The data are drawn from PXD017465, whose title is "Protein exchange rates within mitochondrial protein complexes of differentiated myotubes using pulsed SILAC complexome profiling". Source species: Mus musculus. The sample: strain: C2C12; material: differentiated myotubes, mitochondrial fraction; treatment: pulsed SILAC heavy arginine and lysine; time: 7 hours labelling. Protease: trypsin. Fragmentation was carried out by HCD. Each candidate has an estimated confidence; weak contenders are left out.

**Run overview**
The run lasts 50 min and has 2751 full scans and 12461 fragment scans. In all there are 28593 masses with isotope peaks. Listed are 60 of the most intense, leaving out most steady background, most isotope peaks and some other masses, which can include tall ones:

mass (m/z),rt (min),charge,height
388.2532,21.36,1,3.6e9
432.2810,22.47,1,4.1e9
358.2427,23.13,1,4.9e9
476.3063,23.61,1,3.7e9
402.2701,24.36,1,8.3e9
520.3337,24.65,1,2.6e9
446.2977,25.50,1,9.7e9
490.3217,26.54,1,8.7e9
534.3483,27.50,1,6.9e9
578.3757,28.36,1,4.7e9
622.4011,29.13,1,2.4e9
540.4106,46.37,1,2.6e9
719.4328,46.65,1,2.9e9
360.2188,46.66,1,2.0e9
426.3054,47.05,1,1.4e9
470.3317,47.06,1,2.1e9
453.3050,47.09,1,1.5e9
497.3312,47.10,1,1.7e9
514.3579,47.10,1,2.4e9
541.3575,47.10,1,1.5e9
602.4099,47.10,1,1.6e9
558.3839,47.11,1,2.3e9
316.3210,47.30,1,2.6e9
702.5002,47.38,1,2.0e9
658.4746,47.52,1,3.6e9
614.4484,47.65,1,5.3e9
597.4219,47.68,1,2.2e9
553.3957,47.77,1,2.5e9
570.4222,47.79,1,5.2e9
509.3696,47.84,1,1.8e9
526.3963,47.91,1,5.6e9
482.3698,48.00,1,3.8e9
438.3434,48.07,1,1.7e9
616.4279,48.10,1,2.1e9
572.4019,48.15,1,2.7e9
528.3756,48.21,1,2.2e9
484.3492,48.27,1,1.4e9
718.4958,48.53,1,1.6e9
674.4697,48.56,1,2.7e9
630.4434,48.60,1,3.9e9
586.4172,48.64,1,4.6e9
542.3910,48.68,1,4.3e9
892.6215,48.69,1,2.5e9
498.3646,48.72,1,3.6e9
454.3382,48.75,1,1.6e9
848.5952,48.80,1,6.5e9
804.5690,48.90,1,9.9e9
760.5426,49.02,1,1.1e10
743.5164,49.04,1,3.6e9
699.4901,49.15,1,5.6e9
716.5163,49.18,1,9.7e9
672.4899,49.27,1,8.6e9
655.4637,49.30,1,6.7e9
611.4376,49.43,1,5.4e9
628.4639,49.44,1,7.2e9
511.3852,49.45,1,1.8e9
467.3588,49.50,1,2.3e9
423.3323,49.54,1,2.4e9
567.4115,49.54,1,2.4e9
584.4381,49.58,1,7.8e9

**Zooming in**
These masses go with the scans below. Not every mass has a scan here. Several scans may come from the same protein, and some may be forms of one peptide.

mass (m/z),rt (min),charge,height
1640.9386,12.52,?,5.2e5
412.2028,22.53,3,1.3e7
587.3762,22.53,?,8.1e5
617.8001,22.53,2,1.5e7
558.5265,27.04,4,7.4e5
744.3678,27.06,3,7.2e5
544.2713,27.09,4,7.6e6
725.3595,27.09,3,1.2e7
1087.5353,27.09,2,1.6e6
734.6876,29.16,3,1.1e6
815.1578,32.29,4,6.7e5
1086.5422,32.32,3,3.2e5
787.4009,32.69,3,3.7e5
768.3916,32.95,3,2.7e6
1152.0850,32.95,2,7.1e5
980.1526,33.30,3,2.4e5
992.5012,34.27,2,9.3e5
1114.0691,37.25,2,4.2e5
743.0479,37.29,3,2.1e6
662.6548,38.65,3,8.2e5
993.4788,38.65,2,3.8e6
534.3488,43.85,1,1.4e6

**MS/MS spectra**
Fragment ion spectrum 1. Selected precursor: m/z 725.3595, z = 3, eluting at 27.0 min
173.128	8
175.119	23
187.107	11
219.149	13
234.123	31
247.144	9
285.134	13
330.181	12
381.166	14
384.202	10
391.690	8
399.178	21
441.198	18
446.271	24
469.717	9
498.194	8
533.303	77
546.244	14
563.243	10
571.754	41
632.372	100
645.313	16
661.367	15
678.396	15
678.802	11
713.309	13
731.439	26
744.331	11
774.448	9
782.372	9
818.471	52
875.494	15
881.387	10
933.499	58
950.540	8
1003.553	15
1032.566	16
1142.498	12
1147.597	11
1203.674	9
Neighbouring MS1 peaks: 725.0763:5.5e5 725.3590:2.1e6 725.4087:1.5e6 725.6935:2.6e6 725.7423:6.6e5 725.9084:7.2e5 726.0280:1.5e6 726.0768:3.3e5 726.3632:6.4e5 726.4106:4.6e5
Annotation:
* 175.12 = y1
* 187.11 = internal SV
* 219.15 = internal FV-CO
* 234.12 = a2
* 247.14 = internal FV
* 285.13 = internal FH
* 381.17 = b3-H2O
* 384.20 = internal HFV
* 391.69 = b6++
* 399.18 = b3
* 446.27 = y4
* 469.72 = b8-H2O++
* 533.30 = y5
* 546.24 = b4
* 563.24 = b10-NH3++
* 571.75 = b10++
* 632.37 = y6
* 645.31 = b5
* 678.80 = b12++
* 713.31 = b13-H2O++
* 731.44 = y7
* 782.37 = b6
* 818.47 = y8
* 933.50 = y9
* 1032.57 = y10
* 1142.50 = b10
* 1147.60 = y11
Peptide call: NFHFVHSSADVDSVVSGTLR
Conf.: 99%
Source protein: Delta-1-pyrroline-5-carboxylate dehydrogenase, mitochondrial (Aldh4a1, Q8CHT0)

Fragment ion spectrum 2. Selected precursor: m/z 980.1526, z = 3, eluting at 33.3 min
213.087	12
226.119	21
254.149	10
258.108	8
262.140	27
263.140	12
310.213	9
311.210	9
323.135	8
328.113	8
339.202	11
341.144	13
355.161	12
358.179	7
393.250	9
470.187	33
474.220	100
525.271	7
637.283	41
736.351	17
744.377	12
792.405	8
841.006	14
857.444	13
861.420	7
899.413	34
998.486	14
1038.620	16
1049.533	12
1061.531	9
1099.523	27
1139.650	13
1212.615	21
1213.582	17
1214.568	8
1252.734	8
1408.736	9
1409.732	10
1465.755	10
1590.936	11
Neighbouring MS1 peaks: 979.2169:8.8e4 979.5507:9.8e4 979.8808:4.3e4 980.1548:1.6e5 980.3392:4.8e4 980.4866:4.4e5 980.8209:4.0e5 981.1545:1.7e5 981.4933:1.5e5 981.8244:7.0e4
Annotation:
* 213.09 = b2
* 226.12 = internal PQ
* 254.15 = internal GPV
* 258.11 = internal QE
* 262.14 = y2
* 263.14 = internal VY
* 310.21 = internal PVL
* 323.14 = b3-H2O
* 328.11 = internal PDD
* 341.14 = b3
* 355.16 = internal PQE
* 358.18 = internal PIM(ox)
* 470.19 = b4
* 474.22 = y4
* 525.27 = internal VYVY
* 637.28 = y5
* 736.35 = y6
* 899.41 = y7
* 998.49 = y8
* 1099.52 = y9
* 1212.62 = y10
* 1408.74 = y12
* 1409.73 = y12 isotope
* 1465.76 = y13
Peptide call: DPQEPIM(ox)KEEIFGPVLTVYVYPDDK
Conf.: 99%
Source protein: Delta-1-pyrroline-5-carboxylate dehydrogenase, mitochondrial (Aldh4a1, Q8CHT0)

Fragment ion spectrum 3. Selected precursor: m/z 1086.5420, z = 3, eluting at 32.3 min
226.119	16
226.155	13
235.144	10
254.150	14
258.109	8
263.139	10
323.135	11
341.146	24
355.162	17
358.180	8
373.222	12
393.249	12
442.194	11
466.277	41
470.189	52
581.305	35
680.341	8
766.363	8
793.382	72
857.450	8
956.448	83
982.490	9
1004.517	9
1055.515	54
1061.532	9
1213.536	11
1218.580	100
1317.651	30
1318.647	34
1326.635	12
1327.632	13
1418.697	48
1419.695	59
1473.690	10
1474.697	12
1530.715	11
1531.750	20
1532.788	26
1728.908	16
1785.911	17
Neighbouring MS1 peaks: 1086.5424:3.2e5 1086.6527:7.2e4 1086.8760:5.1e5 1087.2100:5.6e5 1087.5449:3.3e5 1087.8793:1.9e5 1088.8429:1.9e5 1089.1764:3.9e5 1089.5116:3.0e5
Compared with scan 2, this peptide measures about 319.17 Da heavier. The peaks in common include scan 2's b3 and b4. Moved by the same mass: that scan's y2 to 581.31 (y4 here), y4 to 793.38 (y6 here), y5 to 956.45 (y7 here), y6 to 1055.52 (y8 here), y7 to 1218.58 (y9 here).
Annotation:
* 226.12 = internal PQ
* 235.14 = internal VY-CO
* 254.15 = internal GPV
* 258.11 = internal QE
* 263.14 = internal VY
* 323.14 = b3-H2O
* 341.15 = b3
* 355.16 = internal PQE
* 358.18 = internal PIM(ox)
* 442.19 = a4
* 466.28 = y3
* 470.19 = b4
* 581.31 = y4
* 793.38 = y6
* 956.45 = y7
* 1055.52 = y8
* 1213.54 = b10
* 1218.58 = y9
* 1317.65 = y10
* 1318.65 = y10 isotope
* 1326.64 = b11
* 1327.63 = b11 isotope
* 1418.70 = y11
* 1419.70 = y11 isotope
* 1473.69 = b12
* 1474.70 = b12 isotope
* 1530.72 = b13
Peptide call: DPQEPIM(ox)KEEIFGPVLTVYVYPDDKYR
Conf.: 99%
Source protein: Delta-1-pyrroline-5-carboxylate dehydrogenase, mitochondrial (Aldh4a1, Q8CHT0)

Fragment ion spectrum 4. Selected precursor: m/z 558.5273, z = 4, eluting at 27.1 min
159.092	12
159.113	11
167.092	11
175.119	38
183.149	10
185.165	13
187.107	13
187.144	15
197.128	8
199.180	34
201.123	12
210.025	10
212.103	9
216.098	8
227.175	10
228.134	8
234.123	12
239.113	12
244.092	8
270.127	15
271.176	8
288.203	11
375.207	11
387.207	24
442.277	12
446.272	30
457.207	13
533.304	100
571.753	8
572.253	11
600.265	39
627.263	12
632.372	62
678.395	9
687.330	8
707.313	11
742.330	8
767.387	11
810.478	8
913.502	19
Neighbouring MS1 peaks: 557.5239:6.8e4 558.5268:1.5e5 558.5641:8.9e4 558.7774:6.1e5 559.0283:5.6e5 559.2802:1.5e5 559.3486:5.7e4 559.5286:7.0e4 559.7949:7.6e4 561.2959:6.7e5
Annotation:
* 159.11 = internal SV-CO
* 175.12 = y1
* 187.11 = internal SV
* 234.12 = a2
* 271.18 = y2-NH3
* 288.20 = y2
* 446.27 = y4
* 533.30 = y5
* 600.27 = b10++
* 632.37 = y6
* 707.31 = b12++
Peptide call: NFHFVH(cam)SSADVDSVVSGTLR
Conf.: 10%
Not ruled out: NFH(cam)FVHSSADVDSVVSGTLR (prob. 10%); NFHFVHSSAD(cam)VDSVVSGTLR (prob. 10%); (cam)-NFHFVHSSADVDSVVSGTLR (prob. 5%)
The site of the modification is ambiguous.
Source protein: Delta-1-pyrroline-5-carboxylate dehydrogenase, mitochondrial (Aldh4a1, Q8CHT0), if the peptide is right

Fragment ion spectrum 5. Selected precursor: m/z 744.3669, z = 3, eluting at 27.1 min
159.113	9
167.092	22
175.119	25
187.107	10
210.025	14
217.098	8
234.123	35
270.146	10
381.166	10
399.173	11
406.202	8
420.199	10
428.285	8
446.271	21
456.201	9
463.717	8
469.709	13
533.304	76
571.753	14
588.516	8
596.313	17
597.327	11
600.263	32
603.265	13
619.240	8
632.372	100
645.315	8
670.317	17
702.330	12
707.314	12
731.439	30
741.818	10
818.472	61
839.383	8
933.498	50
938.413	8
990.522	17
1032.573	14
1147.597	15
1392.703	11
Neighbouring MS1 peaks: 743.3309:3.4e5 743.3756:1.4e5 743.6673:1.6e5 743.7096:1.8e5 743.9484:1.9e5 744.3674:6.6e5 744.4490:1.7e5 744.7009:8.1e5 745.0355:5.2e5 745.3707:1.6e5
Annotation:
* 159.11 = internal SV-CO
* 175.12 = y1
* 187.11 = internal SV
* 420.20 = b6++
* 446.27 = y4
* 456.20 = b3
* 463.72 = b7++
* 533.30 = y5
* 600.26 = b10++
* 603.27 = b4
* 632.37 = y6
* 702.33 = b5
* 707.31 = b12++
* 731.44 = y7
* 741.82 = b13-H2O++
* 818.47 = y8
* 839.38 = b6
* 933.50 = y9
* 1032.57 = y10
* 1147.60 = y11
* 1392.70 = y14
Peptide call: (cam)-NFHFVHSSADVDSVVSGTLR
Conf.: 35%
Not ruled out: NFH(cam)FVHSSADVDSVVSGTLR (prob. 25%); NFHFVH(cam)SSADVDSVVSGTLR (prob. 10%)
The site of the modification is ambiguous.
Source protein: Delta-1-pyrroline-5-carboxylate dehydrogenase, mitochondrial (Aldh4a1, Q8CHT0), if the peptide is right

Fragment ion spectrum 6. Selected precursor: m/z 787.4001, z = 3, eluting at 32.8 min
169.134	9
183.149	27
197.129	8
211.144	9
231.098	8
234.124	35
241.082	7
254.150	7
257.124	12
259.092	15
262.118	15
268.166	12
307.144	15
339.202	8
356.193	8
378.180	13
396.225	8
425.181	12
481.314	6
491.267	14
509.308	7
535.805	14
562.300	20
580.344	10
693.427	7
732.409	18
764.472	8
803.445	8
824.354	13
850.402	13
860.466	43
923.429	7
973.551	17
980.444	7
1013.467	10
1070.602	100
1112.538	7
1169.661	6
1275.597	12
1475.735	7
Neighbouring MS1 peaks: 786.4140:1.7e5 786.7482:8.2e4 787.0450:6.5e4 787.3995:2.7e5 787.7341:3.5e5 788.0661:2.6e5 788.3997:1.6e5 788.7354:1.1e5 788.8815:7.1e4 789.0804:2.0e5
Annotation:
* 231.10 = a2
* 241.08 = b2-H2O
* 259.09 = b2
* 850.40 = y6
* 1013.47 = y7
* 1112.54 = y8
* 1275.60 = y9
* 1475.74 = y11
Peptide call: EEIFGPVLTVYVYPDD(cam)KYR
Conf.: 15%
Not ruled out: EEIFGPVLTVYVYPD(cam)DKYR (prob. 15%); EEIFGPVLTVYVYPDDK(cam)YR (prob. 5%)
The site of the modification is ambiguous.
Source protein: Delta-1-pyrroline-5-carboxylate dehydrogenase, mitochondrial (Aldh4a1, Q8CHT0), if the peptide is right

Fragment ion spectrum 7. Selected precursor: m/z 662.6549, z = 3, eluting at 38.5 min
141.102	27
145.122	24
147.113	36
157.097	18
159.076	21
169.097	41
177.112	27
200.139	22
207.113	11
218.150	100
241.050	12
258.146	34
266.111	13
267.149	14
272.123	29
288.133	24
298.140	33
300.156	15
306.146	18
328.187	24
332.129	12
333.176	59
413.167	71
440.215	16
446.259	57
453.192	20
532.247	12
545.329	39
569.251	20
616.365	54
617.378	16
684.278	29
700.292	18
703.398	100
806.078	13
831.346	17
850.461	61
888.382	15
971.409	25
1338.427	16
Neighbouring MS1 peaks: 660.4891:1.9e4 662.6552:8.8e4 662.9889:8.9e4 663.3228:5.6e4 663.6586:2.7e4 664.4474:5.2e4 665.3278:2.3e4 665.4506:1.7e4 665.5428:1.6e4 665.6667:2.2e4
Annotation:
* 141.10 = internal PA-CO
* 147.11 = y1
* 157.10 = b2
* 159.08 = internal GT
* 169.10 = internal PA
* 200.14 = y2-H2O
* 218.15 = y2
* 258.15 = internal SAV
* 272.12 = b3
* 288.13 = internal FGT-H2O
* 298.14 = internal PAE
* 300.16 = internal IDA
* 306.15 = internal FGT
* 328.19 = internal VID
* 333.18 = y3
* 413.17 = internal DPAE
* 440.22 = b5
* 446.26 = y4
* 545.33 = y5
* 569.25 = b6
* 616.37 = y6
* 684.28 = b7
* 703.40 = y7
* 831.35 = b8
* 850.46 = y8
* 888.38 = b9
* 971.41 = b10-H2O
Peptide call: VGDPAEDFGTFFSAVIDAK
Conf.: 99%
Source protein: Delta-1-pyrroline-5-carboxylate dehydrogenase, mitochondrial (Aldh4a1, Q8CHT0)

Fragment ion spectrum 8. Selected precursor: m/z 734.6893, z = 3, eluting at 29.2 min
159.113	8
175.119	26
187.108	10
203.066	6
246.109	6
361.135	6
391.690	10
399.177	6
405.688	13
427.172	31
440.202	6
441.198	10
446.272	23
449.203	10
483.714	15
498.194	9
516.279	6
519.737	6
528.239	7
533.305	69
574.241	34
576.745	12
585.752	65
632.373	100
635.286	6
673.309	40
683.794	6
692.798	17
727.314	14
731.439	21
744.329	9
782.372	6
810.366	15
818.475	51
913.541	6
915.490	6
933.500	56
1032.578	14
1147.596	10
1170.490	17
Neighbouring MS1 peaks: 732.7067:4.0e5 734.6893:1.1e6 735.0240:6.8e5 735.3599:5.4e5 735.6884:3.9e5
Compared with scan 1, the neutral mass is about 27.99 Da heavier. The peaks in common include scan 1's y4, y5, y6, y7, y8, y9, y10 and y11. Shifted by that mass, divided by the ion's charge: scan 1's b3 to 427.17, b4 to 574.24, b5 to 673.31, b6 to 810.37, b6++ to 405.69.
Annotation:
* 159.11 = internal SV-CO
* 175.12 = y1
* 187.11 = internal SV
* 203.07 = internal DS
* 246.11 = internal SSA
* 361.14 = internal SSAD
* 399.18 = a3
* 405.69 = b6++
* 427.17 = b3
* 440.20 = b7-H2O++
* 446.27 = y4
* 449.20 = b7++
* 483.71 = b8-H2O++
* 516.28 = y5-NH3
* 528.24 = b9++
* 533.31 = y5
* 574.24 = b4
* 576.75 = b10-H2O++
* 585.75 = b10++
* 632.37 = y6
* 635.29 = b11++
* 673.31 = b5
* 683.79 = b12-H2O++
* 692.80 = b12++
* 727.31 = b13-H2O++
* 731.44 = y7
* 782.37 = a6
* 810.37 = b6
* 818.48 = y8
* 915.49 = y9-H2O
* 933.50 = y9
* 1032.58 = y10
* 1147.60 = y11
* 1170.49 = b10
Peptide call: (fo)-NFHFVHSSADVDSVVSGTLR
Conf.: 85%
Source protein: Delta-1-pyrroline-5-carboxylate dehydrogenase, mitochondrial (Aldh4a1, Q8CHT0)

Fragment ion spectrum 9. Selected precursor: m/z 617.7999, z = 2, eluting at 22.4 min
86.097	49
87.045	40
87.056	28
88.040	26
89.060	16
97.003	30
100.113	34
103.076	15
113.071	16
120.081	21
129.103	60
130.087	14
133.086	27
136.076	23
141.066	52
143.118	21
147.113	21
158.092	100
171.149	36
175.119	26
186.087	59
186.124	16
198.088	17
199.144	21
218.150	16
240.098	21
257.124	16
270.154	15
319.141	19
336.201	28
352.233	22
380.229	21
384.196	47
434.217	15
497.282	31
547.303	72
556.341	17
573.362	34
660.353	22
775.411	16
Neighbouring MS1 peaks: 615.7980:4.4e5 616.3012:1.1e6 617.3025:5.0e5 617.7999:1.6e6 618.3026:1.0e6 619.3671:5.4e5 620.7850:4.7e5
Annotation:
* 86.10 = immonium L/I
* 87.06 = a1
* 88.04 = immonium D
* 120.08 = immonium F
* 136.08 = immonium Y
* 158.09 = a2
* 186.09 = b2
* 240.10 = b3-NH3
* 257.12 = b3
* 270.15 = y2
* 319.14 = internal GNF
* 384.20 = y3
* 497.28 = y4
Peptide call: NAAGNFYINDK(+8)
Conf.: 99%
Source protein: Delta-1-pyrroline-5-carboxylate dehydrogenase, mitochondrial (Aldh4a1, Q8CHT0)

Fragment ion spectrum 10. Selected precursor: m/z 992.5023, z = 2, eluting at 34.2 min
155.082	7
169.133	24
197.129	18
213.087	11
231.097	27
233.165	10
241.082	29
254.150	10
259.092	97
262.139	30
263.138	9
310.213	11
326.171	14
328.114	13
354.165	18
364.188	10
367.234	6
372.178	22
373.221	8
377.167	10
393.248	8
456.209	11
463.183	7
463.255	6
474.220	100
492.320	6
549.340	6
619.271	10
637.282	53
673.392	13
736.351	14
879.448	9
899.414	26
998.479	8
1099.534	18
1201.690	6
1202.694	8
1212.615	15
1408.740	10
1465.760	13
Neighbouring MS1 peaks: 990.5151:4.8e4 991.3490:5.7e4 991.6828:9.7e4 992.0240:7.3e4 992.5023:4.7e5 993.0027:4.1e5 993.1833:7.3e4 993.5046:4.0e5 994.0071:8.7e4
Compared with scan 2, this peptide measures about 954.45 Da lighter. The peaks in common include that scan's y5, y6, y7, y8, y9, y10, y12 and y13.
Annotation:
* 155.08 = internal GP
* 169.13 = internal PV-CO
* 197.13 = internal PV
* 213.09 = internal PD
* 231.10 = a2
* 241.08 = b2-H2O
* 254.15 = internal GPV
* 259.09 = b2
* 262.14 = y2
* 263.14 = internal VY
* 310.21 = internal PVL
* 328.11 = internal PDD
* 354.17 = b3-H2O
* 364.19 = internal TVY
* 367.23 = internal GPVL
* 372.18 = b3
* 377.17 = y3
* 456.21 = y4-H2O
* 463.26 = internal TVYV
* 474.22 = y4
* 619.27 = y5-H2O
* 637.28 = y5
* 673.39 = internal PVLTVY
* 736.35 = y6
* 899.41 = y7
* 998.48 = y8
* 1099.53 = y9
* 1212.62 = y10
* 1408.74 = y12
* 1465.76 = y13
Peptide call: EEIFGPVLTVYVYPDDK
Conf.: 99%
Source protein: Delta-1-pyrroline-5-carboxylate dehydrogenase, mitochondrial (Aldh4a1, Q8CHT0)

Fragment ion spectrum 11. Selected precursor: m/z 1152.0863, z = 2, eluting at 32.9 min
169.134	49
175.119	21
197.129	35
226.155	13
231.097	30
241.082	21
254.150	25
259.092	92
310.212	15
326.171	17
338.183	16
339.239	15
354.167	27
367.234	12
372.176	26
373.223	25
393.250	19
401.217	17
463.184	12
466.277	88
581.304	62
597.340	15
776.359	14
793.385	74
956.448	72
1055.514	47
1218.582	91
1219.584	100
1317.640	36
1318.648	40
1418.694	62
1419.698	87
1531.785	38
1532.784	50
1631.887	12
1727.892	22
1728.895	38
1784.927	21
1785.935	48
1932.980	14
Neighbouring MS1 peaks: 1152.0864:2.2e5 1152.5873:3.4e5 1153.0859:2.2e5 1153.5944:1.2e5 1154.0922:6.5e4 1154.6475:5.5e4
Relative to scan 10, this peptide measures about 319.17 Da heavier. Recurring here: that scan's b2 and b3. Moved by the same mass: that scan's y2 to 581.30 (y4 here), y4 to 793.39 (y6 here), y5 to 956.45 (y7 here), y6 to 1055.51 (y8 here), y7 to 1218.58 (y9 here).
Annotation:
* 169.13 = internal PV-CO
* 175.12 = y1
* 197.13 = internal PV
* 231.10 = a2
* 241.08 = b2-H2O
* 254.15 = internal GPV
* 259.09 = b2
* 310.21 = internal PVL
* 338.18 = y2
* 354.17 = b3-H2O
* 367.23 = internal GPVL
* 372.18 = b3
* 401.22 = internal FGPV
* 466.28 = y3
* 581.30 = y4
* 776.36 = y6-NH3
* 793.39 = y6
* 956.45 = y7
* 1055.51 = y8
* 1218.58 = y9
* 1219.58 = y9 isotope
* 1317.64 = y10
* 1318.65 = y10 isotope
* 1418.69 = y11
* 1419.70 = y11 isotope
* 1531.79 = y12
* 1532.78 = y12 isotope
* 1727.89 = y14
* 1728.90 = y14 isotope
* 1784.93 = y15
Peptide call: EEIFGPVLTVYVYPDDKYR
Conf.: 99%
Source protein: Delta-1-pyrroline-5-carboxylate dehydrogenase, mitochondrial (Aldh4a1, Q8CHT0)

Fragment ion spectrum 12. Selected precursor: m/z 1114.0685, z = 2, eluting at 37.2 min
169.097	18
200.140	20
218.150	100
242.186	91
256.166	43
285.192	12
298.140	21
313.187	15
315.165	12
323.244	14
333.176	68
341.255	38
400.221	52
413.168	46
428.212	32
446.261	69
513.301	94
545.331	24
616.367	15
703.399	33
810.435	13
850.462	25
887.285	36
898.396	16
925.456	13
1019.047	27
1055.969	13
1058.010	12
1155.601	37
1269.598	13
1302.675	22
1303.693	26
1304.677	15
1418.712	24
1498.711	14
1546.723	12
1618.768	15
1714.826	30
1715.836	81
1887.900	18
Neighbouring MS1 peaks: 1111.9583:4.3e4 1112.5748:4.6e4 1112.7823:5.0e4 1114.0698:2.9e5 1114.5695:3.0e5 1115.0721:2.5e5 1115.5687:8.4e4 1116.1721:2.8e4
Compared with scan 7, this peptide measures about 241.18 Da heavier. Recurring here: scan 7's y2, y3, y4, y5, y6, y7 and y8. Moved by the same mass: scan 7's b3 to 513.30 (b5 here), b6 to 810.44 (b8 here), b7 to 925.46 (b9 here).
Annotation:
* 169.10 = internal PA
* 200.14 = y2-H2O
* 218.15 = y2
* 242.19 = b2
* 285.19 = internal KVG
* 298.14 = internal PAE
* 315.17 = y3-H2O
* 323.24 = b3-H2O
* 333.18 = y3
* 341.26 = b3
* 400.22 = internal KVGD
* 413.17 = internal DPAE
* 446.26 = y4
* 513.30 = b5
* 545.33 = y5
* 616.37 = y6
* 703.40 = y7
* 810.44 = b8
* 850.46 = y8
* 925.46 = b9
* 1155.60 = y11
* 1302.68 = y12
* 1546.72 = y14
* 1714.83 = y16
Peptide call: IKVGDPAEDFGTFFSAVIDAK
Conf.: 99%
Source protein: Delta-1-pyrroline-5-carboxylate dehydrogenase, mitochondrial (Aldh4a1, Q8CHT0)

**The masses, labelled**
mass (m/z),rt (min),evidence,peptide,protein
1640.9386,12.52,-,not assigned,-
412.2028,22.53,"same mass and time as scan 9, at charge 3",NAAGNFYINDK(+8),Aldh4a1
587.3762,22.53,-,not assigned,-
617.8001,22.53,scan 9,NAAGNFYINDK(+8),Aldh4a1
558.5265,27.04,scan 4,NFHFVH(cam)SSADVDSVVSGTLR (only a guess),"Aldh4a1, if the peptide is right"
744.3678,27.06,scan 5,(cam)-NFHFVHSSADVDSVVSGTLR (only a guess),"Aldh4a1, if the peptide is right"
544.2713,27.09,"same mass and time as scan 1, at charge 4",NFHFVHSSADVDSVVSGTLR,Aldh4a1
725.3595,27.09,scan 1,NFHFVHSSADVDSVVSGTLR,Aldh4a1
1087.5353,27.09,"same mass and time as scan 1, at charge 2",NFHFVHSSADVDSVVSGTLR,Aldh4a1
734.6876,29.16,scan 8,(fo)-NFHFVHSSADVDSVVSGTLR,Aldh4a1
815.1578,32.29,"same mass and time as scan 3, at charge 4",DPQEPIM(ox)KEEIFGPVLTVYVYPDDKYR,Aldh4a1
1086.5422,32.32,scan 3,DPQEPIM(ox)KEEIFGPVLTVYVYPDDKYR,Aldh4a1
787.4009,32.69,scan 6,EEIFGPVLTVYVYPDD(cam)KYR (only a guess),"Aldh4a1, if the peptide is right"
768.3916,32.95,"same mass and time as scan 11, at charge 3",EEIFGPVLTVYVYPDDKYR,Aldh4a1
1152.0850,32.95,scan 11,EEIFGPVLTVYVYPDDKYR,Aldh4a1
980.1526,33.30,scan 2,DPQEPIM(ox)KEEIFGPVLTVYVYPDDK,Aldh4a1
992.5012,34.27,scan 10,EEIFGPVLTVYVYPDDK,Aldh4a1
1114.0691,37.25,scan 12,IKVGDPAEDFGTFFSAVIDAK,Aldh4a1
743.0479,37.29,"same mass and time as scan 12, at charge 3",IKVGDPAEDFGTFFSAVIDAK,Aldh4a1
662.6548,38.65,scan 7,VGDPAEDFGTFFSAVIDAK,Aldh4a1
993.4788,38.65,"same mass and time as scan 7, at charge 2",VGDPAEDFGTFFSAVIDAK,Aldh4a1
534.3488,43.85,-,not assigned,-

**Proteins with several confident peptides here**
- Scans 1, 2, 3, 7, 8, 9, 10, 11 and 12: 8 peptides of Delta-1-pyrroline-5-carboxylate dehydrogenase, mitochondrial (Aldh4a1, Q8CHT0). These scans cover residues 318-337, 374-394, 437-463 and 498-508 of its 562 residues. Scans 4, 5 and 6 may belong here too.